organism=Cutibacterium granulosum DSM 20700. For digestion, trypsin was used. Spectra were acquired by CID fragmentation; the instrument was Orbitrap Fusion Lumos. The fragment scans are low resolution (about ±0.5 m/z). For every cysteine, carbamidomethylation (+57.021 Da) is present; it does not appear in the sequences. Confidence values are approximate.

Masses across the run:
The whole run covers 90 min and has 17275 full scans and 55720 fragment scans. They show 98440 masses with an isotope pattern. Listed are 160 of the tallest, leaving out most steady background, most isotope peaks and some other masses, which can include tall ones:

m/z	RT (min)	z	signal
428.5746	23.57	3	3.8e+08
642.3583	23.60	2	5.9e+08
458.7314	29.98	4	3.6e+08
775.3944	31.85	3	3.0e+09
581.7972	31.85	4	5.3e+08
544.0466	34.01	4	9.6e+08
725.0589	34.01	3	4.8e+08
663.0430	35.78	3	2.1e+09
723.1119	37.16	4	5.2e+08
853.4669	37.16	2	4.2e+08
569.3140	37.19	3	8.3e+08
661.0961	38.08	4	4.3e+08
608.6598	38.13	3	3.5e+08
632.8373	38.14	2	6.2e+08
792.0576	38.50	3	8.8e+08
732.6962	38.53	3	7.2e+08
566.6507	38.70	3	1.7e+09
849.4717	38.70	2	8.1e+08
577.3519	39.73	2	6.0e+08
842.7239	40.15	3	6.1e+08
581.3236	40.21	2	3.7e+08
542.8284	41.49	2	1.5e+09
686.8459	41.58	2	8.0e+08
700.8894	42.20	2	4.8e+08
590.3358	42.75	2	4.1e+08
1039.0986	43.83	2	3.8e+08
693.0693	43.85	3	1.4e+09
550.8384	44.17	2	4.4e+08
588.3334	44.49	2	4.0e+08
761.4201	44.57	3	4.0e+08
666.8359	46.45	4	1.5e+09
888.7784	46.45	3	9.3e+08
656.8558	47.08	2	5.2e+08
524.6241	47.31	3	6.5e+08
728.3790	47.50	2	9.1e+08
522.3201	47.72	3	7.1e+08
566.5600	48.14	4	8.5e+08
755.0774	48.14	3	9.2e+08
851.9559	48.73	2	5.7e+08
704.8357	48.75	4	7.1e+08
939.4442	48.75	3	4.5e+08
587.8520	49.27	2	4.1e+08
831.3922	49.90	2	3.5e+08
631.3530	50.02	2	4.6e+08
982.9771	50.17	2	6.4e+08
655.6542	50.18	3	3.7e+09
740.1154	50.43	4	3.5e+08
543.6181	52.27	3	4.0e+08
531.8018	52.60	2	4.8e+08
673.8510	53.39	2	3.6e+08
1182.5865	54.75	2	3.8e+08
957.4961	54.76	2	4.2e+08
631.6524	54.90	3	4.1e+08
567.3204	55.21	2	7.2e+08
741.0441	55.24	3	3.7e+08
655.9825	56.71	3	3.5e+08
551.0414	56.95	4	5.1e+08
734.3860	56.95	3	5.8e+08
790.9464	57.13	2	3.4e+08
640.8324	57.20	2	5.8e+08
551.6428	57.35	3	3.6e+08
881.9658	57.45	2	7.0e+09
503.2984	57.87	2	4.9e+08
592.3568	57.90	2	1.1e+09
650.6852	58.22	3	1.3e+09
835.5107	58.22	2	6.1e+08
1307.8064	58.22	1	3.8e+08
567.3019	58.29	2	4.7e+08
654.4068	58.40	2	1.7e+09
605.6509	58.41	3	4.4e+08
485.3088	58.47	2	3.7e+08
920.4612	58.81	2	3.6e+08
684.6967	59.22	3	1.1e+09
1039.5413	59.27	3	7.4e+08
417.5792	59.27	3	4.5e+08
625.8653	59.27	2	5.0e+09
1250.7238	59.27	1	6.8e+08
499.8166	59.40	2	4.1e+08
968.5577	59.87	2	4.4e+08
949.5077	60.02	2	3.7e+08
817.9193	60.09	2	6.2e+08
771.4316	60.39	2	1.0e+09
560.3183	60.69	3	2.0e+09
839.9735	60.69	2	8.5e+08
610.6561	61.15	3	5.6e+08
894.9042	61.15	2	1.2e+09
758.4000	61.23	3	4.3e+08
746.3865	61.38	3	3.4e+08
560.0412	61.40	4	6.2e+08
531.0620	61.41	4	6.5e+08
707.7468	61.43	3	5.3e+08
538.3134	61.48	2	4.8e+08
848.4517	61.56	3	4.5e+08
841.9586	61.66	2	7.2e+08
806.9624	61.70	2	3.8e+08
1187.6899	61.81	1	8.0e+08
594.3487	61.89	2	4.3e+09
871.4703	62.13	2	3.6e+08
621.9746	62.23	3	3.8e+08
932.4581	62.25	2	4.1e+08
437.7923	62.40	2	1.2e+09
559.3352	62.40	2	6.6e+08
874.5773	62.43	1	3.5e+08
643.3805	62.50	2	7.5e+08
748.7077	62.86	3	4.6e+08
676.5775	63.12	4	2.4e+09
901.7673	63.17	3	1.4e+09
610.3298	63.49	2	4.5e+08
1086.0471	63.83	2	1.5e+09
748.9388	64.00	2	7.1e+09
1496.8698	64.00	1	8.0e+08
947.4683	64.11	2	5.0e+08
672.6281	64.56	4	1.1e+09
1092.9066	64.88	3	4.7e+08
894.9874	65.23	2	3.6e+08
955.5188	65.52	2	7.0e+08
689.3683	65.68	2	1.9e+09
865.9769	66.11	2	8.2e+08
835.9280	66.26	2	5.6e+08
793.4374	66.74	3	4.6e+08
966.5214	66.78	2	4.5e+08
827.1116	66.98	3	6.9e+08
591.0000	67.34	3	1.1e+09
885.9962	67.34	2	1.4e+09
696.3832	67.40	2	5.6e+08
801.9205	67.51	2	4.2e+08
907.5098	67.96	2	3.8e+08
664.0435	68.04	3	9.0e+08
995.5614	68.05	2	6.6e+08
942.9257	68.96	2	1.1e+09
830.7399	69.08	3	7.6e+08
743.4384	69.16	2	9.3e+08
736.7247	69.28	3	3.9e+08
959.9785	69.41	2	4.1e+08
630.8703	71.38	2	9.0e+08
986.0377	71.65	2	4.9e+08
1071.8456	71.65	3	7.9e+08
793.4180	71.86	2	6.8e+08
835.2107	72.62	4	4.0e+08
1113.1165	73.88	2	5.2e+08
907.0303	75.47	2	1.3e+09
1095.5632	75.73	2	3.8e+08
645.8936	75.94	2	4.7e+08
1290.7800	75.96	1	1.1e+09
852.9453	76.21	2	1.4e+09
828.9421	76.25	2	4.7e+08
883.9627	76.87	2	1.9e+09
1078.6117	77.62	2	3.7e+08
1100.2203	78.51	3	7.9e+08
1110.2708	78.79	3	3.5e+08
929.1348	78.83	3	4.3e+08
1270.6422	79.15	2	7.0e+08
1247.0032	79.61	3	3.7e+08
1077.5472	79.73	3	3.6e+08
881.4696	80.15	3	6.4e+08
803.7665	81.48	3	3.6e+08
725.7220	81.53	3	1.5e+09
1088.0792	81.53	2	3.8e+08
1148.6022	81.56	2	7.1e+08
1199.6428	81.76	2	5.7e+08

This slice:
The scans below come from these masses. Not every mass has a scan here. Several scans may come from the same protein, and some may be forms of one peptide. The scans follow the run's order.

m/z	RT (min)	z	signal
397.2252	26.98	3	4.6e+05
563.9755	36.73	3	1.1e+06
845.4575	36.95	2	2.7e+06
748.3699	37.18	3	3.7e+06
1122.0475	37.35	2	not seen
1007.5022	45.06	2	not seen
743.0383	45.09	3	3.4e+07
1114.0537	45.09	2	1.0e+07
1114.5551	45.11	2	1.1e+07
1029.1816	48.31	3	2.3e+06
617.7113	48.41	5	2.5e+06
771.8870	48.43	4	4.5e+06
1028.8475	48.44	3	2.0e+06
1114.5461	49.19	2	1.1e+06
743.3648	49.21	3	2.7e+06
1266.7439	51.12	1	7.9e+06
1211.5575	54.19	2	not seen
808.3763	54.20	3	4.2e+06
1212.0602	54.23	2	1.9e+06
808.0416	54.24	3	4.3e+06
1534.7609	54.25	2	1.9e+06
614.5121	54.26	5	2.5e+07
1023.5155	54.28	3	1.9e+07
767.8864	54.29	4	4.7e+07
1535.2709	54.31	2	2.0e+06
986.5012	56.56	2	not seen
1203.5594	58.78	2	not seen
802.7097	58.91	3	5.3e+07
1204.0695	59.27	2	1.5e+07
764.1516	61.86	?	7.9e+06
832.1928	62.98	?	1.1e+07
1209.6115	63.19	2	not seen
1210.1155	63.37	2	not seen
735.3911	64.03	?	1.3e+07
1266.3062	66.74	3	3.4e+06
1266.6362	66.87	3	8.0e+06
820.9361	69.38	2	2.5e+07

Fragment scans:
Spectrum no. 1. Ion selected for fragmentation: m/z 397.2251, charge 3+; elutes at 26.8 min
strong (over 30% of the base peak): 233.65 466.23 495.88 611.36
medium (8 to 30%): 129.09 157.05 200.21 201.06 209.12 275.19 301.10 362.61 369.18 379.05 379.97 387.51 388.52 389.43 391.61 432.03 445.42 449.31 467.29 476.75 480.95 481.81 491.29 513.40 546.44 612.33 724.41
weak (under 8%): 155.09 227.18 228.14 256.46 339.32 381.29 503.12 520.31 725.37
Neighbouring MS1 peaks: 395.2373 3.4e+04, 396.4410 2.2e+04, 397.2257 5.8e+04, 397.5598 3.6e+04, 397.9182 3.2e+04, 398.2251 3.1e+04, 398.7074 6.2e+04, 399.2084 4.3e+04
Proposed peptide: AHLAAFLPGHR
Estimated confidence: 99%
Source protein: Glycine dehydrogenase (decarboxylating) (gcvP, A0A9X5LVM4)
Explained peaks:
| m/z | ion |
|---|---|
| 157.05 | y1-H2O or y2(2+) |
| 209.12 | b2 |
| 233.65 | y4(2+) |
| 339.32 | b10(3+) |
| 362.61 | b7(2+) |
| 369.18 | y3 |
| 391.61 | parent-H2O(3+) |
| 449.31 | y4-NH3 |
| 466.23 | y4 |
| 467.29 | y4+i |
| 491.29 | y9(2+) |
| 611.36 | b6 |
| 612.33 | b6+i |
| 724.41 | b7 |
| 725.37 | b7+i |

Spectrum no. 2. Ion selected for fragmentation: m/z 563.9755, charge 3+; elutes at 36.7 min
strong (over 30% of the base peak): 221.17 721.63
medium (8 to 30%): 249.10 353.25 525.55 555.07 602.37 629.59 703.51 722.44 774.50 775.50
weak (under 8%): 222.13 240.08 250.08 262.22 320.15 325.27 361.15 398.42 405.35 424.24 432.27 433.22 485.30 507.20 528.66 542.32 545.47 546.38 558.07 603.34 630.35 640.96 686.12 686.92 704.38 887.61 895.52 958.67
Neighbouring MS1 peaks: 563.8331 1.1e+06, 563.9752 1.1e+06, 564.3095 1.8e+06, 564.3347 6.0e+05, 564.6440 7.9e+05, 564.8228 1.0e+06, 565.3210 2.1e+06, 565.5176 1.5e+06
Proposed peptide: TFAIPHGGGGPGVGPVAAK
Estimated confidence: 90%
Source protein: Glycine dehydrogenase (decarboxylating) (gcvP, A0A9X5LVM4)
Explained peaks:
| m/z | ion |
|---|---|
| 221.17 | a2 |
| 249.10 | b2 |
| 320.15 | b3 |
| 398.42 | y9(2+) |
| 485.30 | y5 |
| 525.55 | b12(2+) |
| 542.32 | y6 |
| 629.59 | y15(2+) |
| 721.63 | y17(2+) |
| 895.52 | b10 |

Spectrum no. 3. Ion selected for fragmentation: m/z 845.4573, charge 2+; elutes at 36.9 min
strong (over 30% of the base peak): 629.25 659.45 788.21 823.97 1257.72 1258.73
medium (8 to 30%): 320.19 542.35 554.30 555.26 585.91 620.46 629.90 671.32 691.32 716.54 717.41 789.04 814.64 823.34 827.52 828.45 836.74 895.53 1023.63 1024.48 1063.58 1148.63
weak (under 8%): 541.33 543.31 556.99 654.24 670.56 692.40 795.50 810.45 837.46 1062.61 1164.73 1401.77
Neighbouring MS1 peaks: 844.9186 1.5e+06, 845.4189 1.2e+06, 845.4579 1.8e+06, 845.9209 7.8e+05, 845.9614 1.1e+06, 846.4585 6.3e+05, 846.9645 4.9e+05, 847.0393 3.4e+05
Same neutral mass as scan 2, at another charge and at about the same time. The peaks in common include that scan's b3, b10, y6 and y15(2+).
Proposed peptide: TFAIPHGGGGPGVGPVAAK
Estimated confidence: 90%
Source protein: Glycine dehydrogenase (decarboxylating) (gcvP, A0A9X5LVM4)
Explained peaks:
| m/z | ion |
|---|---|
| 320.19 | b3 |
| 542.35 | y6 |
| 543.31 | y6+i |
| 629.25 | y15(2+) |
| 795.50 | y9 |
| 810.45 | a9 |
| 836.74 | parent-H2O(2+) |
| 895.53 | b10 |
| 1023.63 | y13 |
| 1024.48 | y13+i |
| 1148.63 | b13 |
| 1257.72 | y15 |
| 1258.73 | y15+i |
| 1401.77 | b16 |

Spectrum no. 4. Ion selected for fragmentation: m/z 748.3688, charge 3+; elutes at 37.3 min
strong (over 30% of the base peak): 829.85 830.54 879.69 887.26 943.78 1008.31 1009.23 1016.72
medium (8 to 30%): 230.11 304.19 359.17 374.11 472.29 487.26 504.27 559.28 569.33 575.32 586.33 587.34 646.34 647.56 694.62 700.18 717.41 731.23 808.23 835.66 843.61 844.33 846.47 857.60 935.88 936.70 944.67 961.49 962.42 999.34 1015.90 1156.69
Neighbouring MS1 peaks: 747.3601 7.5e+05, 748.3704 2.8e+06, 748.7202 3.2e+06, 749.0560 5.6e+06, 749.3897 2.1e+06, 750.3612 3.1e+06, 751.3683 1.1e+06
Proposed peptide: NVCLVPSSAHGTNAASAALAGM(ox)K
Estimated confidence: 90%
Source protein: Glycine dehydrogenase (decarboxylating) (gcvP, A0A9X5LVM4)
Explained peaks:
| m/z | ion |
|---|---|
| 374.11 | b3 |
| 487.26 | b4 |
| 569.33 | b5-NH3 |
| 586.33 | b5 |
| 829.85 | y18(2+) |
| 835.66 | y9 |
| 857.60 | b8 |
| 935.88 | y20(2+) |
| 1015.90 | y21(2+) |

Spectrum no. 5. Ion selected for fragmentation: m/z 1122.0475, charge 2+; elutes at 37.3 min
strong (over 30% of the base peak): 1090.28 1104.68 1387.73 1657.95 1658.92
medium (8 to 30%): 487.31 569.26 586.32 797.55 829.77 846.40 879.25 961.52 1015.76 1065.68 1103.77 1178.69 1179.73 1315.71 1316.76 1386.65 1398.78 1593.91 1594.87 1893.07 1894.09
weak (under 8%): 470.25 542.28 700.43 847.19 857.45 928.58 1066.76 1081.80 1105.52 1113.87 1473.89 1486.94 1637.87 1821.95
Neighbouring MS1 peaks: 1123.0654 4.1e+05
The same neutral mass as scan 4, in a different charge state and at about the same time. Recurring here: that scan's b4, b5, b8, y18(2+) and y21(2+).
Proposed peptide: NVCLVPSSAHGTNAASAALAGM(ox)K
Estimated confidence: 90%
Source protein: Glycine dehydrogenase (decarboxylating) (gcvP, A0A9X5LVM4)
Explained peaks:
| m/z | ion |
|---|---|
| 470.25 | b4-NH3 |
| 487.31 | b4 |
| 569.26 | b5-NH3 |
| 586.32 | b5 |
| 829.77 | y18(2+) |
| 857.45 | b8 |
| 879.25 | y19(2+) |
| 928.58 | b9 |
| 1015.76 | y21(2+) |
| 1065.68 | b10 |
| 1066.76 | b10+i |
| 1103.77 | y12-H2O |
| 1104.68 | b11-H2O or y12-NH3 |
| 1178.69 | y13 |
| 1179.73 | y13+i |
| 1315.71 | y14 |
| 1386.65 | y15 |
| 1473.89 | y16 |
| 1637.87 | b17 |
| 1657.95 | y18 |
| 1658.92 | y18+i |
| 1821.95 | b19 |
| 1893.07 | b20 |
| 1894.09 | b20+i |

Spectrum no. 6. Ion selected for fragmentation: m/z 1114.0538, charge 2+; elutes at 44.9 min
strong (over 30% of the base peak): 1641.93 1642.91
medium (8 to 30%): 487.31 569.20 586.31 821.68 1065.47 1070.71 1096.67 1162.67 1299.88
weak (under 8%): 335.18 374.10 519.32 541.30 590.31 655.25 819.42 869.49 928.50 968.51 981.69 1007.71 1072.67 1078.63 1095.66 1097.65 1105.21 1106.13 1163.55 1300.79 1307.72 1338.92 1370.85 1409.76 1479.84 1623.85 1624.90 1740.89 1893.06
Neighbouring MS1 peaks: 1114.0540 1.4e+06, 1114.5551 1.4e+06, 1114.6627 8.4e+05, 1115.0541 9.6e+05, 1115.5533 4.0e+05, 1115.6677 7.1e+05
Against scan 5, the neutral mass is about 15.99 Da lighter. The peaks in common include that scan's b4, b5, b9, b10 and b20. Moved by the same mass, divided by the ion's charge: that scan's y13 to 1162.67, y14 to 1299.88, y15 to 1370.85, y18 to 1641.93, y18(2+) to 821.68.
Proposed peptide: NVCLVPSSAHGTNAASAALAGMK
Estimated confidence: 99%
Source protein: Glycine dehydrogenase (decarboxylating) (gcvP, A0A9X5LVM4)
Explained peaks:
| m/z | ion |
|---|---|
| 335.18 | y3 |
| 374.10 | b3 |
| 487.31 | b4 |
| 519.32 | y5 |
| 569.20 | b5-NH3 |
| 586.31 | b5 |
| 590.31 | y6 |
| 655.25 | a6 |
| 819.42 | y9 |
| 821.68 | y18(2+) |
| 928.50 | b9 |
| 1007.71 | y21(2+) |
| 1065.47 | b10 |
| 1105.21 | parent-H2O(2+) |
| 1162.67 | y13 |
| 1163.55 | y13+i |
| 1299.88 | y14 |
| 1300.79 | y14+i |
| 1370.85 | y15 |
| 1479.84 | b15 |
| 1623.85 | y18-H2O |
| 1641.93 | y18 |
| 1642.91 | y18+i |
| 1740.89 | y19 |
| 1893.06 | b20 |

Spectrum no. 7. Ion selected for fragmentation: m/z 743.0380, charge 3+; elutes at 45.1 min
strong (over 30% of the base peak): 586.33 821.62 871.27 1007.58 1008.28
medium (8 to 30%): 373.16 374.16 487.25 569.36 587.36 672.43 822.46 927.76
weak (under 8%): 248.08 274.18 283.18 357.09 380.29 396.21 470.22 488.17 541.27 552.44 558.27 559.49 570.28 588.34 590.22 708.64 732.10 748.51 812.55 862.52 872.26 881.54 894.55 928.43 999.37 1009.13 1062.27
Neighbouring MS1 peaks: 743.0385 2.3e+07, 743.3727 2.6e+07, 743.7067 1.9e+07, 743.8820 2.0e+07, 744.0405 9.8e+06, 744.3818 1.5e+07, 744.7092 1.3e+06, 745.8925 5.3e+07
The same neutral mass as scan 6, in a different charge state and at about the same time. The peaks in common include that scan's b3, b4, b5, b9, y6, y18(2+) and y21(2+).
Proposed peptide: NVCLVPSSAHGTNAASAALAGMK
Estimated confidence: 90%
Source protein: Glycine dehydrogenase (decarboxylating) (gcvP, A0A9X5LVM4)
Explained peaks:
| m/z | ion |
|---|---|
| 374.16 | b3 |
| 470.22 | b4-NH3 |
| 487.25 | b4 |
| 488.17 | b4+i |
| 558.27 | a5 |
| 569.36 | b5-NH3 |
| 570.28 | b5-NH3+i |
| 586.33 | b5 |
| 587.36 | b5+i |
| 590.22 | y6 |
| 672.43 | y21(3+) |
| 748.51 | y8 |
| 812.55 | y18-H2O(2+) |
| 821.62 | y18(2+) |
| 871.27 | y19(2+) |
| 927.76 | y20(2+) |
| 928.43 | b9 |
| 1007.58 | y21(2+) |

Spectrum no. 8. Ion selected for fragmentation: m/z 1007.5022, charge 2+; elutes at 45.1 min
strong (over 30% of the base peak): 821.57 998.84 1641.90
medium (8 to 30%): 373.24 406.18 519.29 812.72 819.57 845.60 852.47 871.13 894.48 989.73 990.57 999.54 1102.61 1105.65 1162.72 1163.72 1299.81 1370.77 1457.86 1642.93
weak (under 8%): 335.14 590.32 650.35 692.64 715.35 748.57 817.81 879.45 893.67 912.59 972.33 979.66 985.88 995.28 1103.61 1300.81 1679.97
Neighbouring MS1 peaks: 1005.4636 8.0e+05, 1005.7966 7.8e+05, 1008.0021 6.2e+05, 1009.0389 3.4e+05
Compared with scan 7, this peptide measures about 213.10 Da lighter. The peaks in common include scan 7's y6, y8, y18(2+) and y19(2+). Moved by the same mass: scan 7's b5 to 373.24 (b3 here), b9 to 715.35 (b7 here).
Proposed peptide: CLVPSSAHGTNAASAALAGMK
Estimated confidence: 99%
Source protein: Glycine dehydrogenase (decarboxylating) (gcvP, A0A9X5LVM4)
Explained peaks:
| m/z | ion |
|---|---|
| 335.14 | y3 |
| 373.24 | b3 |
| 406.18 | y4 |
| 519.29 | y5 |
| 590.32 | y6 |
| 650.35 | y14(2+) |
| 715.35 | b7 |
| 748.57 | y8 |
| 812.72 | y18-H2O(2+) |
| 819.57 | y9 |
| 821.57 | y18(2+) |
| 852.47 | b8 |
| 871.13 | y19(2+) |
| 998.84 | parent-H2O(2+) |
| 1105.65 | y12 |
| 1162.72 | y13 |
| 1163.72 | y13+i |
| 1299.81 | y14 |
| 1300.81 | y14+i |
| 1370.77 | y15 |
| 1457.86 | y16 |
| 1641.90 | y18 |
| 1642.93 | y18+i |
| 1679.97 | b18 |

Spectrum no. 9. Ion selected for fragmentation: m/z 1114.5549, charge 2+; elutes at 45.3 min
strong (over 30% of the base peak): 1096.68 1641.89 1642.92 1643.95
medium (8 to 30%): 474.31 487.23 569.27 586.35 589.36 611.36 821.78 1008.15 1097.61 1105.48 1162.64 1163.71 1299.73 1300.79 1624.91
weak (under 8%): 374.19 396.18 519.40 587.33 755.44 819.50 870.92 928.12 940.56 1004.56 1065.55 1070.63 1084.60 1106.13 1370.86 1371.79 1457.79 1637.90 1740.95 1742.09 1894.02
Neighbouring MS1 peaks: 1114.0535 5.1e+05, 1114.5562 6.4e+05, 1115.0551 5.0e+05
Proposed peptide: NVCLVPSSAHGTNAASAALAGMK isolated at M+1
Estimated confidence: 99%
Source protein: Glycine dehydrogenase (decarboxylating) (gcvP, A0A9X5LVM4)
Explained peaks:
| m/z | ion |
|---|---|
| 374.19 | b3 |
| 487.23 | b4 |
| 519.40 | y5 |
| 569.27 | b5-NH3 |
| 586.35 | b5 |
| 587.33 | b5+i |
| 819.50 | y9 |
| 821.78 | y18(2+) |
| 870.92 | y19(2+) |
| 1004.56 | y11 |
| 1065.55 | b10 |
| 1162.64 | y13 |
| 1163.71 | y13+i |
| 1299.73 | y14 |
| 1300.79 | y14+i |
| 1370.86 | y15 |
| 1457.79 | y16 |
| 1624.91 | y18-NH3 |
| 1637.90 | b17 |
| 1641.89 | y18 |
| 1642.92 | y18+i |
| 1740.95 | y19 |
| 1742.09 | y19+i |

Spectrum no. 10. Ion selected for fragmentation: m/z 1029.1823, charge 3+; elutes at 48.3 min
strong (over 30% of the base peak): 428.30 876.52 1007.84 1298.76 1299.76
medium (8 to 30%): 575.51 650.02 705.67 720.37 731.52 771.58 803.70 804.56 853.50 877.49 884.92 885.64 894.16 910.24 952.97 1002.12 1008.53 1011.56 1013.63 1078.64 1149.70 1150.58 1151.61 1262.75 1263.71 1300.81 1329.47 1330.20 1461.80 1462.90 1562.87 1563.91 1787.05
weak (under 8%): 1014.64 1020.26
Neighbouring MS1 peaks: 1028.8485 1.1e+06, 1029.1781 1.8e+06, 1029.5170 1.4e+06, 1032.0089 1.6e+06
Proposed peptide: IDEHRDQLAAIM(ox)ITYPSTHGVYEPGVR isolated at M+1
Estimated confidence: 98%
Source protein: Glycine dehydrogenase (decarboxylating) (gcvP, A0A9X5LVM4)
Explained peaks:
| m/z | ion |
|---|---|
| 428.30 | y4 |
| 575.51 | b10(2+) |
| 650.02 | y12(2+) |
| 705.67 | b12(2+) |
| 720.37 | y6 |
| 803.70 | b14-H2O(2+) |
| 876.52 | y8 |
| 894.16 | b15(2+) |
| 910.24 | y24(3+) |
| 952.97 | y25(3+) |
| 1013.63 | y9 |
| 1014.64 | y9+i |
| 1078.64 | b9 |
| 1149.70 | b10 |
| 1150.58 | b10+i |
| 1262.75 | b11 |
| 1263.71 | b11+i |
| 1298.76 | y12 |
| 1299.76 | y12+i |
| 1329.47 | b23(2+) |
| 1461.80 | y13 |
| 1462.90 | y13+i |
| 1562.87 | y14 |
| 1563.91 | y14+i |
| 1787.05 | b15 |

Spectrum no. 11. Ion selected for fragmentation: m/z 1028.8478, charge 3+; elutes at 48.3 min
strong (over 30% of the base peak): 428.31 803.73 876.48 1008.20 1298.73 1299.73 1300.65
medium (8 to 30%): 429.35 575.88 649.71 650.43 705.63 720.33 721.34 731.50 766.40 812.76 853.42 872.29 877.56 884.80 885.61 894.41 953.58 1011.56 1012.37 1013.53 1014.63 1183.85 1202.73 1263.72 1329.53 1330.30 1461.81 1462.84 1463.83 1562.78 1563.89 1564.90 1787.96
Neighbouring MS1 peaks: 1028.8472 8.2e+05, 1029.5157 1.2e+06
Proposed peptide: IDEHRDQLAAIM(ox)ITYPSTHGVYEPGVR
Estimated confidence: 90%
Source protein: Glycine dehydrogenase (decarboxylating) (gcvP, A0A9X5LVM4)
Explained peaks:
| m/z | ion |
|---|---|
| 428.31 | y4 |
| 429.35 | y4+i |
| 705.63 | b12(2+) |
| 720.33 | y6 |
| 731.50 | y13(2+) |
| 766.40 | b6 |
| 876.48 | y8 |
| 894.41 | b7 |
| 1013.53 | y9 |
| 1298.73 | y12 |
| 1329.53 | b23(2+) |
| 1461.81 | y13 |
| 1562.78 | y14 |

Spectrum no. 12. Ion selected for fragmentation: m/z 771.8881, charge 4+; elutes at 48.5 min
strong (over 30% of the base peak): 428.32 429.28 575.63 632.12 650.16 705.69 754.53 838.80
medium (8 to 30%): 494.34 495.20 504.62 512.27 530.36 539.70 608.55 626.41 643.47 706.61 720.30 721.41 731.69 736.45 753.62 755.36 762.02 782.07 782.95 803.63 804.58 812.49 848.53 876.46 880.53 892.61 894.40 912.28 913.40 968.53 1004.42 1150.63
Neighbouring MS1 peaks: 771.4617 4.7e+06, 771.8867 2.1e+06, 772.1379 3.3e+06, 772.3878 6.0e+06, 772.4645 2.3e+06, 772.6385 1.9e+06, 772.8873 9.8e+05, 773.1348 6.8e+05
The same neutral mass as scan 11, at another charge and at about the same time. Recurring here: that scan's b7, b12(2+), y4, y6 and y8.
Proposed peptide: IDEHRDQLAAIM(ox)ITYPSTHGVYEPGVR
Estimated confidence: 99%
Source protein: Glycine dehydrogenase (decarboxylating) (gcvP, A0A9X5LVM4)
Explained peaks:
| m/z | ion |
|---|---|
| 428.32 | y4 |
| 539.70 | b9(2+) |
| 575.63 | b10(2+) |
| 608.55 | y16(3+) |
| 632.12 | b11(2+) |
| 650.16 | y12(2+) |
| 705.69 | b12(2+) |
| 720.30 | y6 |
| 762.02 | b13(2+) |
| 782.07 | y14(2+) |
| 803.63 | b14-H2O(2+) |
| 812.49 | b14(2+) |
| 838.80 | y15(2+) |
| 876.46 | y8 |
| 894.40 | b7 |
| 912.28 | y16(2+) |
| 968.53 | y17(2+) |
| 1004.42 | y18(2+) |

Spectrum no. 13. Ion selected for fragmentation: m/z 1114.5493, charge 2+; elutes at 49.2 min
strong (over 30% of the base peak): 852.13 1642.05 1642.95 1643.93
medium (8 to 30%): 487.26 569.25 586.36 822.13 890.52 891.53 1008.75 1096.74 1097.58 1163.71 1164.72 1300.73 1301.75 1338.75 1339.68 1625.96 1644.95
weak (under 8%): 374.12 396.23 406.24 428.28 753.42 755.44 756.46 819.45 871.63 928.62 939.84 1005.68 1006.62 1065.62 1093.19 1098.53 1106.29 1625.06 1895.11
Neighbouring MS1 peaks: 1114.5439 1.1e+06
Compared with scan 6, this peptide measures about 0.99 Da heavier. The peaks in common include scan 6's b3, b4, b5, b9, b10, y9 and y18(2+).
Proposed peptide: NVCLVPSSAHGTN(deam)AASAALAGMK
Estimated confidence: 90%
Source protein: Glycine dehydrogenase (decarboxylating) (gcvP, A0A9X5LVM4)
Explained peaks:
| m/z | ion |
|---|---|
| 374.12 | b3 |
| 406.24 | y4 |
| 487.26 | b4 |
| 569.25 | b5-NH3 |
| 586.36 | b5 |
| 753.42 | b7-NH3 |
| 819.45 | y9 |
| 822.13 | y18(2+) |
| 871.63 | y19(2+) |
| 890.52 | y10 |
| 891.53 | y10+i |
| 928.62 | b9 |
| 1005.68 | y11 |
| 1065.62 | b10 |
| 1163.71 | y13 |
| 1164.72 | y13+i |
| 1300.73 | y14 |
| 1338.75 | b13 |
| 1339.68 | b13+i |
| 1625.06 | y18-H2O |
| 1625.96 | y18-NH3 |
| 1642.95 | y18 |
| 1643.93 | y18+i |

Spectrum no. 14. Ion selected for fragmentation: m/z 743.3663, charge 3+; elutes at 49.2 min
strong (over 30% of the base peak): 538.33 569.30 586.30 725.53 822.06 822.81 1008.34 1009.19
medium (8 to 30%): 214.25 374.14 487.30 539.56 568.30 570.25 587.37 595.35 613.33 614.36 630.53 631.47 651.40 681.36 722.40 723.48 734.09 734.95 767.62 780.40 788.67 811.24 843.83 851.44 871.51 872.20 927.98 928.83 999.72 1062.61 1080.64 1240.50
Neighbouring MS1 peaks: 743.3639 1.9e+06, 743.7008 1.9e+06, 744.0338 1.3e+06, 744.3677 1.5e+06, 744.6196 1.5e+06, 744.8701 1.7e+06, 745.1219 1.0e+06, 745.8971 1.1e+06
Proposed peptide: NVCLVPSSAHGTN(deam)AASAALAGMK
Estimated confidence: 50%
Source protein: Glycine dehydrogenase (decarboxylating) (gcvP, A0A9X5LVM4), if the peptide is right
Explained peaks:
| m/z | ion |
|---|---|
| 214.25 | b2 |
| 374.14 | b3 |
| 487.30 | b4 |
| 568.30 | b5-H2O |
| 569.30 | b5-NH3 |
| 570.25 | b5-NH3+i |
| 586.30 | b5 |
| 587.37 | b5+i |
| 822.06 | y18(2+) |
| 871.51 | y19(2+) |
| 927.98 | y20(2+) |
| 1008.34 | y21(2+) |

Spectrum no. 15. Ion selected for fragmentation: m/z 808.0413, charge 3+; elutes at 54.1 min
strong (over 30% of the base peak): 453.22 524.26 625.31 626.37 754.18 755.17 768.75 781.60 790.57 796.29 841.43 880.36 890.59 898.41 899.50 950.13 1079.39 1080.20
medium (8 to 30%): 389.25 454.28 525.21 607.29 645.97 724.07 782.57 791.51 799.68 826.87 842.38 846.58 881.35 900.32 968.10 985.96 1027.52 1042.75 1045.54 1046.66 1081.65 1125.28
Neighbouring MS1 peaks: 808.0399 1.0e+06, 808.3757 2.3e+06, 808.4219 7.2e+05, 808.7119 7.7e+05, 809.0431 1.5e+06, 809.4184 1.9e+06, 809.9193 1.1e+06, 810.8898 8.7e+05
Proposed peptide: TTEYLTHPVFTSFGSETAMM(ox)R
Estimated confidence: 55%
Not ruled out: TTEYLTHPVFTSFGSETAM(ox)MR (confidence 45%)
Localization is not certain.
Source protein: Glycine dehydrogenase (decarboxylating) (gcvP, A0A9X5LVM4)
Explained peaks (first sequence):
| m/z | ion |
|---|---|
| 453.22 | y3 |
| 454.28 | y3+i |
| 524.26 | y4 |
| 525.21 | y4+i |
| 607.29 | y5-H2O |
| 625.31 | y5 |
| 626.37 | y5+i |
| 645.97 | b11(2+) |
| 754.18 | y6 or b13-H2O(2+) |
| 841.43 | y7 |
| 842.38 | y7+i |
| 890.59 | b16-H2O(2+) |
| 898.41 | y8 |
| 950.13 | b17(2+) |
| 985.96 | b18(2+) |
| 1027.52 | y9-H2O |
| 1045.54 | y9 |

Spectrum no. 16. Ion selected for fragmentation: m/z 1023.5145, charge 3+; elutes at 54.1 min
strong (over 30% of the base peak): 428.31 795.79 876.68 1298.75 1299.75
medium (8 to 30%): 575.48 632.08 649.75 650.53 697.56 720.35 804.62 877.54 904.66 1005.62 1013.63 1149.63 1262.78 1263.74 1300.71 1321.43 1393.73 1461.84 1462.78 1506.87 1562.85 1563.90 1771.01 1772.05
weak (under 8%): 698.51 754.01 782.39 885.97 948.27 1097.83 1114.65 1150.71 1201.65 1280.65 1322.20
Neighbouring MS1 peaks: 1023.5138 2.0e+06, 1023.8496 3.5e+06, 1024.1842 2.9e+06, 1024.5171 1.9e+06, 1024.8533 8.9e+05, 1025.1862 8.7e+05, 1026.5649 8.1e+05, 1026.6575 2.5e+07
Compared with scan 11, this peptide measures about 16.00 Da lighter. The peaks in common include that scan's y4, y6, y8, y9, y12, y13 and y14. Shifted by that mass, divided by the ion's charge: that scan's b12(2+) to 697.56, b23(2+) to 1321.43.
Proposed peptide: IDEHRDQLAAIMITYPSTHGVYEPGVR
Estimated confidence: 90%
Source protein: Glycine dehydrogenase (decarboxylating) (gcvP, A0A9X5LVM4)
Explained peaks:
| m/z | ion |
|---|---|
| 428.31 | y4 |
| 575.48 | b10(2+) |
| 632.08 | b11(2+) |
| 697.56 | b12(2+) |
| 720.35 | y6 |
| 754.01 | b13(2+) |
| 795.79 | b14-H2O(2+) |
| 804.62 | b14(2+) |
| 876.68 | y8 |
| 877.54 | y8+i |
| 885.97 | b15(2+) |
| 1013.63 | y9 |
| 1114.65 | y10 |
| 1149.63 | b10 |
| 1150.71 | b10+i |
| 1201.65 | y11 |
| 1262.78 | b11 |
| 1263.74 | b11+i |
| 1280.65 | y12-H2O |
| 1298.75 | y12 |
| 1299.75 | y12+i |
| 1321.43 | b23(2+) |
| 1393.73 | b12 |
| 1461.84 | y13 |
| 1462.78 | y13+i |
| 1506.87 | b13 |
| 1562.85 | y14 |
| 1563.90 | y14+i |
| 1771.01 | b15 |
| 1772.05 | b15+i |

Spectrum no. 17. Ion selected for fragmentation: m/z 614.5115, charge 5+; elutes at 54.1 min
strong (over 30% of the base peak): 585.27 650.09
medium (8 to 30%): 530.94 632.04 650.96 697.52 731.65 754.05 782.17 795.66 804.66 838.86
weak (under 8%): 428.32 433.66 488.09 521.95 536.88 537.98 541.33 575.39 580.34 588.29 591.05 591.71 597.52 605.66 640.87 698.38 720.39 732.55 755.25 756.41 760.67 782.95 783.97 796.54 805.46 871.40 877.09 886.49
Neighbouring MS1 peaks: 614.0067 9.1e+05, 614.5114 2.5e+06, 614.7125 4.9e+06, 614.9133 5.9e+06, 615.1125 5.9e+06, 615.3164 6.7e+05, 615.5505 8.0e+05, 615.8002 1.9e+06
Same neutral mass as scan 16, in a different charge state and at about the same time. The peaks in common include scan 16's b11(2+), b12(2+), b13(2+), b14(2+), y4 and y6.
Proposed peptide: IDEHRDQLAAIMITYPSTHGVYEPGVR
Estimated confidence: 90%
Source protein: Glycine dehydrogenase (decarboxylating) (gcvP, A0A9X5LVM4)
Explained peaks:
| m/z | ion |
|---|---|
| 428.32 | y4 |
| 632.04 | b11(2+) |
| 650.09 | y12(2+) |
| 697.52 | b12(2+) |
| 720.39 | y6 |
| 731.65 | y13(2+) |
| 754.05 | b13(2+) |
| 782.17 | y14(2+) |
| 795.66 | b14-H2O(2+) |
| 804.66 | b14(2+) |
| 838.86 | y15(2+) |

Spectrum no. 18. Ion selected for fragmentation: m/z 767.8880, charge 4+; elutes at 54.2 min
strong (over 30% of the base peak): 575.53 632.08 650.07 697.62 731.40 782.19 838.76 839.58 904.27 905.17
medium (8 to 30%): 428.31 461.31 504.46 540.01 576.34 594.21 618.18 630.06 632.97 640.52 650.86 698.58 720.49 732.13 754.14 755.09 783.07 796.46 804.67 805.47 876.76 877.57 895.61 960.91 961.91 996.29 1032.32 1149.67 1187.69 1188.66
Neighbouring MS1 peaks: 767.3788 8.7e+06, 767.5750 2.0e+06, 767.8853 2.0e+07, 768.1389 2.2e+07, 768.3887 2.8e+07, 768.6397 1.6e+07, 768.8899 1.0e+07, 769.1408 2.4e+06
Same neutral mass as scan 16, in a different charge state and at about the same time. Shared peaks include that scan's b10, b10(2+), b11(2+), b12(2+), b13(2+), b14(2+), y4 and y6.
Proposed peptide: IDEHRDQLAAIMITYPSTHGVYEPGVR
Estimated confidence: 90%
Source protein: Glycine dehydrogenase (decarboxylating) (gcvP, A0A9X5LVM4)
Explained peaks:
| m/z | ion |
|---|---|
| 428.31 | y4 |
| 504.46 | b8(2+) |
| 540.01 | b9(2+) |
| 575.53 | b10(2+) |
| 632.08 | b11(2+) |
| 650.07 | y12(2+) |
| 697.62 | b12(2+) |
| 720.49 | y6 |
| 731.40 | y13(2+) |
| 754.14 | b13(2+) |
| 782.19 | y14(2+) |
| 804.67 | b14(2+) |
| 838.76 | y15(2+) |
| 904.27 | y16(2+) |
| 960.91 | y17(2+) |
| 996.29 | y18(2+) |
| 1149.67 | b10 |

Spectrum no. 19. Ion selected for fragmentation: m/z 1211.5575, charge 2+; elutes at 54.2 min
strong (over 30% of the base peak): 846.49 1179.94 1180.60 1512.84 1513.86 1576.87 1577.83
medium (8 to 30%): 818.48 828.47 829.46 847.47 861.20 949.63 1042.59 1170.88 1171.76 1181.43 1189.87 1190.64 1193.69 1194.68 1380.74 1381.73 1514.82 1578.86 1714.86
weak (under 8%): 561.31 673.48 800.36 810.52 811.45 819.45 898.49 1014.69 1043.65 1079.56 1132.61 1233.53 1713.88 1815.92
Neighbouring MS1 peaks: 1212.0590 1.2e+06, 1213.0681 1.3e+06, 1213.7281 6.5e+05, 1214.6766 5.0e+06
Proposed peptide: TTEYLTHPVFTSFGSETAM(ox)MR
Estimated confidence: 45%
Not ruled out: TTEYLTHPVFTSFGSETAMM(ox)R (confidence 45%)
Localization is not certain.
Source protein: Glycine dehydrogenase (decarboxylating) (gcvP, A0A9X5LVM4)
Explained peaks (first sequence):
| m/z | ion |
|---|---|
| 818.48 | a7 |
| 828.47 | b7-H2O |
| 829.46 | b7-H2O+i |
| 846.49 | b7 |
| 847.47 | b7+i |
| 898.49 | y8 |
| 1014.69 | a9 |
| 1042.59 | b9 |
| 1043.65 | b9+i |
| 1132.61 | y10 |
| 1189.87 | b10 |
| 1233.53 | y11 |
| 1380.74 | y12 |
| 1381.73 | y12+i |
| 1576.87 | y14 |
| 1577.83 | y14+i |
| 1713.88 | y15 |

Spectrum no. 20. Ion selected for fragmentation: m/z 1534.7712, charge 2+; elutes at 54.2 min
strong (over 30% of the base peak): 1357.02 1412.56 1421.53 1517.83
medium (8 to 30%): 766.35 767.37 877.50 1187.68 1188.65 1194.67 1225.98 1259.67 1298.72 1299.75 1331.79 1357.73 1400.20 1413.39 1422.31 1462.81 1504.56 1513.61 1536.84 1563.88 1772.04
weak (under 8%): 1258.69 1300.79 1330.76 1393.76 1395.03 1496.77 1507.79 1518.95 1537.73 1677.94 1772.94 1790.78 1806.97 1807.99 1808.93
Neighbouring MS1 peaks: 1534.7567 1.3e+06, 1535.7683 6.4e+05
Proposed peptide: IDEHRDQLAAIMITYPSTHGVYEPGVR
Estimated confidence: 60%
Source protein: Glycine dehydrogenase (decarboxylating) (gcvP, A0A9X5LVM4), if the peptide is right
Explained peaks:
| m/z | ion |
|---|---|
| 766.35 | b6 |
| 767.37 | b6+i |
| 877.50 | b7-NH3 |
| 1298.72 | y12 |
| 1393.76 | b12 |
| 1806.97 | y16 |
| 1807.99 | y16+i |

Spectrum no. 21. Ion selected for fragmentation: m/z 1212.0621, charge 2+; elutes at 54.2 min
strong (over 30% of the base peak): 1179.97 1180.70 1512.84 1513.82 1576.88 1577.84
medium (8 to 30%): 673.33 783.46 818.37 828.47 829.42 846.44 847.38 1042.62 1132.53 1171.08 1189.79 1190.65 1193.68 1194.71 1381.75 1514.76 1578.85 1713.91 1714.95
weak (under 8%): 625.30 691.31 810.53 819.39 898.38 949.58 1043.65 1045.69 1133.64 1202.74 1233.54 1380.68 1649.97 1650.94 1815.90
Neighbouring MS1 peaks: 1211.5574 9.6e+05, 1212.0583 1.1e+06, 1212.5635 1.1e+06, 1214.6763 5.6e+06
Proposed peptide: TTEYLTHPVFTSFGSETAM(ox)MR isolated at M+1
Estimated confidence: 45%
Not ruled out: TTEYLTHPVFTSFGSETAMM(ox)R isolated at M+1 (confidence 45%)
Localization is not certain.
Source protein: Glycine dehydrogenase (decarboxylating) (gcvP, A0A9X5LVM4)
Explained peaks (first sequence):
| m/z | ion |
|---|---|
| 625.30 | y5 |
| 818.37 | a7 |
| 828.47 | b7-H2O |
| 829.42 | b7-H2O+i |
| 846.44 | b7 |
| 898.38 | y8 |
| 1042.62 | b9 |
| 1045.69 | y9 |
| 1132.53 | y10 |
| 1133.64 | y10+i |
| 1189.79 | b10 |
| 1190.65 | b10+i |
| 1202.74 | parent-H2O(2+) |
| 1233.54 | y11 |
| 1380.68 | y12 |
| 1576.88 | y14 |
| 1577.84 | y14+i |
| 1713.91 | y15 |
| 1714.95 | y15+i |

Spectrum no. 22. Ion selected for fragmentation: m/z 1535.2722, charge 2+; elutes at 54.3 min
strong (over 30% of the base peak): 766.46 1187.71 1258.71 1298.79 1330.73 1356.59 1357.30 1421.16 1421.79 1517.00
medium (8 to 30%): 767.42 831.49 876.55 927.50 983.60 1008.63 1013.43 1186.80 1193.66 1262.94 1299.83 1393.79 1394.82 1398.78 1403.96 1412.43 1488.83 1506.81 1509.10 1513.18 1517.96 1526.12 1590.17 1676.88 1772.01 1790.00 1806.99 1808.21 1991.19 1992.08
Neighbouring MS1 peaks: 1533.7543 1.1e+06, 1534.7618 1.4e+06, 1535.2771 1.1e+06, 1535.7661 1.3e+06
Proposed peptide: IDEHRDQLAAIMITYPSTHGVYEPGVR isolated at M+1
Estimated confidence: 85%
Source protein: Glycine dehydrogenase (decarboxylating) (gcvP, A0A9X5LVM4)
Explained peaks:
| m/z | ion |
|---|---|
| 766.46 | b6 |
| 767.42 | b6+i |
| 876.55 | y8 |
| 1013.43 | y9 |
| 1262.94 | b11 |
| 1298.79 | y12 |
| 1299.83 | y12+i |
| 1356.59 | y24(2+) |
| 1393.79 | b12 |
| 1394.82 | b12+i |
| 1421.16 | y25(2+) |
| 1488.83 | b13-H2O |
| 1506.81 | b13 |
| 1526.12 | parent-H2O(2+) |
| 1790.00 | y16-NH3 |
| 1806.99 | y16 |
| 1991.19 | y18 |
| 1992.08 | y18+i |

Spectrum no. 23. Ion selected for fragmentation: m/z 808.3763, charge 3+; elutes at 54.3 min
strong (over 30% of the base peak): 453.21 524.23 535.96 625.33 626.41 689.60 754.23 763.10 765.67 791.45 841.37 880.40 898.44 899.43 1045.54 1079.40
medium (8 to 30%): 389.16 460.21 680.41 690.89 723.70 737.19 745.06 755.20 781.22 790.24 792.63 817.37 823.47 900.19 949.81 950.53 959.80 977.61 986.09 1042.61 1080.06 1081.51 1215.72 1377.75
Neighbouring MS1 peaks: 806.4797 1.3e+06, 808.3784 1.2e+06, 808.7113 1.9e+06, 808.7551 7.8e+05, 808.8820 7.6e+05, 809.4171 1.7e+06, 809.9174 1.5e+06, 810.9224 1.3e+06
Proposed peptide: TTEYLTHPVFTSFGSETAMM(ox)R isolated at M+1
Estimated confidence: 50%
Not ruled out: TTEYLTHPVFTSFGSETAM(ox)MR isolated at M+1 (confidence 35%)
Localization is not certain.
Source protein: Glycine dehydrogenase (decarboxylating) (gcvP, A0A9X5LVM4)
Explained peaks (first sequence):
| m/z | ion |
|---|---|
| 453.21 | y3 |
| 524.23 | y4 |
| 625.33 | y5 |
| 626.41 | y5+i |
| 680.41 | b12-H2O(2+) |
| 689.60 | b12(2+) |
| 690.89 | y12(2+) |
| 754.23 | y6 |
| 755.20 | y6+i |
| 763.10 | b13(2+) |
| 791.45 | b14(2+) |
| 823.47 | y7-H2O |
| 841.37 | y7 |
| 880.40 | y8-H2O |
| 898.44 | y8 |
| 899.43 | b16(2+) |
| 949.81 | b17(2+) |
| 1042.61 | b9 |
| 1045.54 | y9 |
| 1377.75 | b12 |

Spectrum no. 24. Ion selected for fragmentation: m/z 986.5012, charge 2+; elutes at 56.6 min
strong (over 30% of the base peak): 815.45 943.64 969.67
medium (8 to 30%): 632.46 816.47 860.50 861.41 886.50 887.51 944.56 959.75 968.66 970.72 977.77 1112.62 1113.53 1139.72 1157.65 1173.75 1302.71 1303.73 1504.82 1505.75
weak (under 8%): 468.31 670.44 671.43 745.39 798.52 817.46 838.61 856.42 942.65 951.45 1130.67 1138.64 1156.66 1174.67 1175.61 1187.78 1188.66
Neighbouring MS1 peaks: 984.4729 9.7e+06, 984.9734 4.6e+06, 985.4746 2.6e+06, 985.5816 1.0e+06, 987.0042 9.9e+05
Proposed peptide: VVVVASDDGGNVDLDDLAAK
Estimated confidence: 90%
Source protein: Glycine dehydrogenase (decarboxylating) (gcvP, A0A9X5LVM4)
Explained peaks:
| m/z | ion |
|---|---|
| 468.31 | b5 |
| 632.46 | y6 |
| 670.44 | b7 |
| 745.39 | y7 |
| 860.50 | y8 |
| 887.51 | y18(2+) |
| 942.65 | y9-NH3 |
| 959.75 | y9 |
| 977.77 | parent-H2O(2+) |
| 1112.62 | b12 |
| 1113.53 | b12+i |
| 1130.67 | y11 |
| 1187.78 | y12 |
| 1188.66 | y12+i |
| 1302.71 | y13 |
| 1303.73 | y13+i |
| 1504.82 | y15 |
| 1505.75 | y15+i |

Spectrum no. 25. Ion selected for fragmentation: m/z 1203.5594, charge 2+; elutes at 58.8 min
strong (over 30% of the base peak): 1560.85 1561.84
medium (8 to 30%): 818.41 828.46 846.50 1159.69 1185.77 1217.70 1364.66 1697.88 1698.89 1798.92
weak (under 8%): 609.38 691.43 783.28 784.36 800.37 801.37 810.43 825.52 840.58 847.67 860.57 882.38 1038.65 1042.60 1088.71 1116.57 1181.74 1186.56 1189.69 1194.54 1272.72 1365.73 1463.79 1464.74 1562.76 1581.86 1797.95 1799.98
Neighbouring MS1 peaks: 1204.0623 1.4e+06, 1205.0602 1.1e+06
Proposed peptide: TTEYLTHPVFTSFGSETAMMR
Estimated confidence: 99%
Source protein: Glycine dehydrogenase (decarboxylating) (gcvP, A0A9X5LVM4)
Explained peaks:
| m/z | ion |
|---|---|
| 609.38 | y5 |
| 691.43 | b6-H2O |
| 818.41 | a7 |
| 825.52 | y7 |
| 828.46 | b7-H2O |
| 840.58 | y15-H2O(2+) |
| 846.50 | b7 |
| 847.67 | b7+i |
| 882.38 | y8 |
| 1042.60 | b9 |
| 1116.57 | y10 |
| 1189.69 | b10 |
| 1217.70 | y11 |
| 1272.72 | b11-H2O |
| 1364.66 | y12 |
| 1365.73 | y12+i |
| 1463.79 | y13 |
| 1560.85 | y14 |
| 1561.84 | y14+i |
| 1581.86 | b14 |
| 1697.88 | y15 |
| 1698.89 | y15+i |
| 1797.95 | b16 |
| 1798.92 | y16 |
| 1799.98 | y16+i |

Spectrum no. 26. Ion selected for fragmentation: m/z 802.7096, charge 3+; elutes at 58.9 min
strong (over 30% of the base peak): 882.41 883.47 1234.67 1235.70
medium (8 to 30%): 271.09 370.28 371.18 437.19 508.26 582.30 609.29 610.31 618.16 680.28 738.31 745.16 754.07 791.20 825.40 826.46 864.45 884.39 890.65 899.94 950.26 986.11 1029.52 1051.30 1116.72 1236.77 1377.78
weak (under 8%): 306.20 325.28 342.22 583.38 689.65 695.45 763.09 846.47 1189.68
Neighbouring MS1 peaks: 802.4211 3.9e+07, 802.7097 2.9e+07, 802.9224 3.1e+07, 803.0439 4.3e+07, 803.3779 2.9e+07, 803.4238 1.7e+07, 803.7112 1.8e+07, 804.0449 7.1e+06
The same neutral mass as scan 25, at another charge and at about the same time. The peaks in common include that scan's b7, b10, y5, y7 and y8.
Proposed peptide: TTEYLTHPVFTSFGSETAMMR
Estimated confidence: 99%
Source protein: Glycine dehydrogenase (decarboxylating) (gcvP, A0A9X5LVM4)
Explained peaks:
| m/z | ion |
|---|---|
| 306.20 | y2 |
| 437.19 | y3 |
| 508.26 | y4 |
| 609.29 | y5 |
| 610.31 | y5+i |
| 680.28 | b12-H2O(2+) |
| 689.65 | b12(2+) |
| 738.31 | y6 |
| 754.07 | b13-H2O(2+) |
| 763.09 | b13(2+) |
| 825.40 | y7 |
| 826.46 | y7+i |
| 846.47 | b7 |
| 864.45 | y8-H2O |
| 882.41 | y8 |
| 883.47 | y8+i |
| 890.65 | b16-H2O(2+) |
| 950.26 | b17(2+) |
| 1029.52 | y9 |
| 1051.30 | b19(2+) |
| 1116.72 | b20(2+) |
| 1189.68 | b10 |
| 1377.78 | b12 |

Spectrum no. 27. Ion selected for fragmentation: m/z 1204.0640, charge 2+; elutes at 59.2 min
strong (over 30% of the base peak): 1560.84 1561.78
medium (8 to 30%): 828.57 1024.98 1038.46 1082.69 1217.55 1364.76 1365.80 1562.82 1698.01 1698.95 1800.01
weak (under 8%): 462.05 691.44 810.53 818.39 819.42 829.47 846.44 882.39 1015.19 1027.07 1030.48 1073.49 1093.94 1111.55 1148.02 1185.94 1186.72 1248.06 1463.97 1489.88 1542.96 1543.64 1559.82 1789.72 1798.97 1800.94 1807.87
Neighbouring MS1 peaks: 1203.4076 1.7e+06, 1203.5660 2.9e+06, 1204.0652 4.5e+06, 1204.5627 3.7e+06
Proposed peptide: TTEYLTHPVFTSFGSETAMMR isolated at M+1
Estimated confidence: 90%
Source protein: Glycine dehydrogenase (decarboxylating) (gcvP, A0A9X5LVM4)
Explained peaks:
| m/z | ion |
|---|---|
| 691.44 | b6-H2O |
| 818.39 | a7 |
| 828.57 | b7-H2O |
| 829.47 | b7-H2O+i |
| 846.44 | b7 |
| 882.39 | y8 |
| 1038.46 | y18(2+) |
| 1217.55 | y11 |
| 1364.76 | y12 |
| 1463.97 | y13 |
| 1542.96 | y14-H2O |
| 1560.84 | y14 |
| 1698.01 | y15 |
| 1798.97 | y16 |

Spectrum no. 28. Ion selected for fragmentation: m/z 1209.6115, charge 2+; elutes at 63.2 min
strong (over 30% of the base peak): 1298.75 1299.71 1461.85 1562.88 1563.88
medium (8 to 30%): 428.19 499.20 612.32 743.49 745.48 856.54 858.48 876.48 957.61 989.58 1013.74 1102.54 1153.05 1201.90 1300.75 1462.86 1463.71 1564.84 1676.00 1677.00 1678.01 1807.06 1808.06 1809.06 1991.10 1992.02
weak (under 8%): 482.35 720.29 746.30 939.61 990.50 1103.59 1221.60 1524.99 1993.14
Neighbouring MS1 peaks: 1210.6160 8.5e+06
Against scan 16, this peptide measures about 650.31 Da lighter. The peaks in common include scan 16's y6, y8, y9, y12, y13 and y14. Shifted by that mass: that scan's b10 to 499.20 (b5 here), b11 to 612.32 (b6 here), b12 to 743.49 (b7 here), b13 to 856.54 (b8 here).
Proposed peptide: DQLAAIMITYPSTHGVYEPGVR
Estimated confidence: 99%
Source protein: Glycine dehydrogenase (decarboxylating) (gcvP, A0A9X5LVM4)
Explained peaks:
| m/z | ion |
|---|---|
| 428.19 | b4 or y4 |
| 482.35 | b5-NH3 |
| 499.20 | b5 |
| 612.32 | b6 |
| 720.29 | y6 |
| 743.49 | b7 |
| 856.54 | b8 |
| 858.48 | y8-H2O |
| 876.48 | y8 |
| 939.61 | b9-H2O |
| 957.61 | b9 |
| 1013.74 | y9 |
| 1102.54 | b10-H2O |
| 1298.75 | y12 |
| 1299.71 | y12+i |
| 1461.85 | y13 |
| 1462.86 | y13+i |
| 1524.99 | b14-H2O |
| 1562.88 | y14 |
| 1676.00 | y15 |
| 1677.00 | y15+i |
| 1807.06 | y16 |
| 1991.10 | y18 or b18 |

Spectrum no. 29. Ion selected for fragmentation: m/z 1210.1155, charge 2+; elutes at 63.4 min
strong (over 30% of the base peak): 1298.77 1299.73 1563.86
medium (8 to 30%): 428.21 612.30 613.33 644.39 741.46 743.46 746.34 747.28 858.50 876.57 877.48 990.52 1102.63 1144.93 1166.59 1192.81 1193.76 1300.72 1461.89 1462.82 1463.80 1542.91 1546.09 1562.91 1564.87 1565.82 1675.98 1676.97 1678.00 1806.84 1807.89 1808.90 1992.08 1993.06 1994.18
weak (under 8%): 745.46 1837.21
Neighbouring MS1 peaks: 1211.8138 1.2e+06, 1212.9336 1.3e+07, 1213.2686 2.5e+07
Proposed peptide: DQLAAIMITYPSTHGVYEPGVR isolated at M+1
Estimated confidence: 90%
Source protein: Glycine dehydrogenase (decarboxylating) (gcvP, A0A9X5LVM4)
Explained peaks:
| m/z | ion |
|---|---|
| 428.21 | b4 or y4 |
| 612.30 | b6 |
| 743.46 | b7 |
| 858.50 | y8-H2O |
| 876.57 | y8 |
| 1102.63 | b10-H2O |
| 1298.77 | y12 |
| 1461.89 | y13 |
| 1542.91 | b14 |
| 1562.91 | y14 |
| 1675.98 | y15 |
| 1806.84 | y16 |
| 1807.89 | y16+i |

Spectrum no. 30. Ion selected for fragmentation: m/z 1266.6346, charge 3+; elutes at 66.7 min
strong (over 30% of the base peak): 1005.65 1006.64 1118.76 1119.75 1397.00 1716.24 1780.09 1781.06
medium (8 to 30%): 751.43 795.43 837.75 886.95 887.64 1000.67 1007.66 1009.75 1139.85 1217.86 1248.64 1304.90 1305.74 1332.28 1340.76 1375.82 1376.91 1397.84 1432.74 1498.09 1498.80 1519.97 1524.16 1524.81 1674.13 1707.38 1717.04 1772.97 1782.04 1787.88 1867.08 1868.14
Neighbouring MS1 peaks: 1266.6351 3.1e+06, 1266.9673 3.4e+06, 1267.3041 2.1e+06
Proposed peptide: TQHPTADGGTITHDGLAVSASPYGSASVLPISWAYIR isolated at M+1
Estimated confidence: 45%
Not ruled out: TQ(deam)HPTADGGTITHDGLAVSASPYGSASVLPISWAYIR (confidence 40%)
The extra dalton could be deamidation or an isotope peak.
Source protein: Glycine dehydrogenase (decarboxylating) (gcvP, A0A9X5LVM4)
Explained peaks (first sequence):
| m/z | ion |
|---|---|
| 751.43 | b7 |
| 795.43 | y6 |
| 837.75 | b17(2+) |
| 886.95 | b18(2+) |
| 1000.67 | b21-H2O(2+) |
| 1005.65 | y8 |
| 1006.64 | y8+i |
| 1009.75 | b21(2+) |
| 1118.76 | y9 |
| 1119.75 | y9+i |
| 1139.85 | b23(2+) |
| 1217.86 | y10 |
| 1304.90 | y11 |
| 1305.74 | y11+i |
| 1375.82 | y12 |
| 1376.91 | y12+i |
| 1397.00 | b29(2+) |
| 1432.74 | b14 |
| 1519.97 | y14 |
| 1524.16 | y30(2+) |
| 1674.13 | b34(2+) |
| 1716.24 | y34(2+) |
| 1772.97 | b18 |
| 1780.09 | y16 |
| 1781.06 | y16+i |
| 1867.08 | y17 |
| 1868.14 | y17+i |

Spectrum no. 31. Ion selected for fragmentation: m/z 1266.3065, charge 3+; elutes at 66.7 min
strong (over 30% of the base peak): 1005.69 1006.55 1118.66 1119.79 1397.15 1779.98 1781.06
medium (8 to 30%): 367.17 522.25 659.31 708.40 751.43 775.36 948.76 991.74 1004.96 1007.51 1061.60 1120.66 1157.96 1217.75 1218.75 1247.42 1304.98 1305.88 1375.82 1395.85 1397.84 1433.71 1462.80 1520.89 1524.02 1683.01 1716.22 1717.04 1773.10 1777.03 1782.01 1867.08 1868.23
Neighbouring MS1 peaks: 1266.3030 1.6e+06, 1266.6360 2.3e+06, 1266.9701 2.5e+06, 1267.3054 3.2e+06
Proposed peptide: TQHPTADGGTITHDGLAVSASPYGSASVLPISWAYIR
Estimated confidence: 90%
Source protein: Glycine dehydrogenase (decarboxylating) (gcvP, A0A9X5LVM4)
Explained peaks:
| m/z | ion |
|---|---|
| 367.17 | b3 |
| 522.25 | y4 |
| 659.31 | b13(2+) |
| 708.40 | y5 |
| 751.43 | b7 |
| 1005.69 | y8 |
| 1006.55 | y8+i |
| 1061.60 | b11-H2O |
| 1118.66 | y9 |
| 1217.75 | y10 |
| 1247.42 | b26(2+) |
| 1375.82 | y12 |
| 1397.15 | b29(2+) |
| 1462.80 | y13 |
| 1524.02 | y30(2+) |
| 1683.01 | y15 |
| 1716.22 | y34(2+) |
| 1779.98 | y16 |
| 1781.06 | y16+i |
| 1867.08 | y17 |
| 1868.23 | y17+i |

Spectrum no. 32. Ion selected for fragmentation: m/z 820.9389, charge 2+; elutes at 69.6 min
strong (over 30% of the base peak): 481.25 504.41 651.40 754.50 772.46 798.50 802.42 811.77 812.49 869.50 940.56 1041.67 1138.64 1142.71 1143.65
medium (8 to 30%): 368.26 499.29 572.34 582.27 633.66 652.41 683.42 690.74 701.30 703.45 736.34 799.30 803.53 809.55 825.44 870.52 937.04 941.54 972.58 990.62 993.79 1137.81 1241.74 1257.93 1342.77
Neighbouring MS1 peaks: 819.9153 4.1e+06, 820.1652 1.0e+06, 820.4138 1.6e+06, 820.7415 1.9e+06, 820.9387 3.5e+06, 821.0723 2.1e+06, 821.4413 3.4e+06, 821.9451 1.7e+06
Proposed peptide: AGGLTVTTAAFFDTIR
Estimated confidence: 99%
Source protein: Glycine dehydrogenase (decarboxylating) (gcvP, A0A9X5LVM4)
Explained peaks:
| m/z | ion |
|---|---|
| 481.25 | b6-H2O |
| 499.29 | b6 |
| 504.41 | y4 |
| 582.27 | b7-H2O |
| 651.40 | y5 |
| 652.41 | y5+i |
| 683.42 | b8-H2O |
| 701.30 | b8 |
| 754.50 | b9-H2O |
| 772.46 | b9 |
| 798.50 | y6 |
| 811.77 | parent-H2O(2+) |
| 825.44 | b10-H2O |
| 869.50 | y7 |
| 870.52 | y7+i |
| 940.56 | y8 |
| 941.54 | y8+i |
| 972.58 | b11-H2O |
| 990.62 | b11 |
| 1041.67 | y9 |
| 1137.81 | b12 |
| 1142.71 | y10 |
| 1143.65 | y10+i |
| 1241.74 | y11 |
| 1342.77 | y12 |

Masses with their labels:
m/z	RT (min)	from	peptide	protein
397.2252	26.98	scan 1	AHLAAFLPGHR	gcvP
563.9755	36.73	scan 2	TFAIPHGGGGPGVGPVAAK	gcvP
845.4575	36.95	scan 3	TFAIPHGGGGPGVGPVAAK	gcvP
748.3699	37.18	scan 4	NVCLVPSSAHGTNAASAALAGM(ox)K	gcvP
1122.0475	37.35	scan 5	NVCLVPSSAHGTNAASAALAGM(ox)K	gcvP
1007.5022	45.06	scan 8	CLVPSSAHGTNAASAALAGMK	gcvP
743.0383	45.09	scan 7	NVCLVPSSAHGTNAASAALAGMK	gcvP
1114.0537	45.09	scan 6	NVCLVPSSAHGTNAASAALAGMK	gcvP
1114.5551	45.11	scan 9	NVCLVPSSAHGTNAASAALAGMK isolated at M+1	gcvP
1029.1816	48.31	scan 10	IDEHRDQLAAIM(ox)ITYPSTHGVYEPGVR isolated at M+1	gcvP
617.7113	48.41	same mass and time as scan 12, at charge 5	IDEHRDQLAAIM(ox)ITYPSTHGVYEPGVR	gcvP
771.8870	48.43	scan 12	IDEHRDQLAAIM(ox)ITYPSTHGVYEPGVR	gcvP
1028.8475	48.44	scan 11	IDEHRDQLAAIM(ox)ITYPSTHGVYEPGVR	gcvP
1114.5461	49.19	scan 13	NVCLVPSSAHGTN(deam)AASAALAGMK	gcvP
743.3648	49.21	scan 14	NVCLVPSSAHGTN(deam)AASAALAGMK (only a guess)	gcvP, if the peptide is right
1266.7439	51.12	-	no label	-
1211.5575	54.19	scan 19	TTEYLTHPVFTSFGSETAM(ox)MR (site uncertain)	gcvP
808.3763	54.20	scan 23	TTEYLTHPVFTSFGSETAMM(ox)R isolated at M+1 (site uncertain)	gcvP
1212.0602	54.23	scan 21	TTEYLTHPVFTSFGSETAM(ox)MR isolated at M+1 (site uncertain)	gcvP
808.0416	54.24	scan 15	TTEYLTHPVFTSFGSETAMM(ox)R (site uncertain)	gcvP
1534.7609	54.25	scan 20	IDEHRDQLAAIMITYPSTHGVYEPGVR (uncertain)	gcvP, if the peptide is right
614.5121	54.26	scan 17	IDEHRDQLAAIMITYPSTHGVYEPGVR	gcvP
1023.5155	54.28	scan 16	IDEHRDQLAAIMITYPSTHGVYEPGVR	gcvP
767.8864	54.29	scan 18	IDEHRDQLAAIMITYPSTHGVYEPGVR	gcvP
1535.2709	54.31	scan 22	IDEHRDQLAAIMITYPSTHGVYEPGVR isolated at M+1	gcvP
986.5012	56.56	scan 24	VVVVASDDGGNVDLDDLAAK	gcvP
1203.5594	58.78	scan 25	TTEYLTHPVFTSFGSETAMMR	gcvP
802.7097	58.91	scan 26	TTEYLTHPVFTSFGSETAMMR	gcvP
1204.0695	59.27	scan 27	TTEYLTHPVFTSFGSETAMMR isolated at M+1	gcvP
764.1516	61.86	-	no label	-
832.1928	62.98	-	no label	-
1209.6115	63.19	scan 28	DQLAAIMITYPSTHGVYEPGVR	gcvP
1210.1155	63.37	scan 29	DQLAAIMITYPSTHGVYEPGVR isolated at M+1	gcvP
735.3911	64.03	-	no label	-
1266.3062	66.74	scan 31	TQHPTADGGTITHDGLAVSASPYGSASVLPISWAYIR	gcvP
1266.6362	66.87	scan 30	TQHPTADGGTITHDGLAVSASPYGSASVLPISWAYIR isolated at M+1 (uncertain)	gcvP
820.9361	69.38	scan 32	AGGLTVTTAAFFDTIR	gcvP

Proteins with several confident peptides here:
- Scans 1, 2, 3, 4, 5, 6, 7, 8, 9, 10, 11, 12, 13, 15, 16, 17, 18, 19, 21, 22, 23, 24, 25, 26, 27, 28, 29, 30, 31 and 32: 10 peptides of Glycine dehydrogenase (decarboxylating) (gcvP, A0A9X5LVM4). These scans cover residues 381-396, 483-503, 609-678, 722-751 and 756-792 of its 1002 residues. Scans 14 and 20 may belong here too.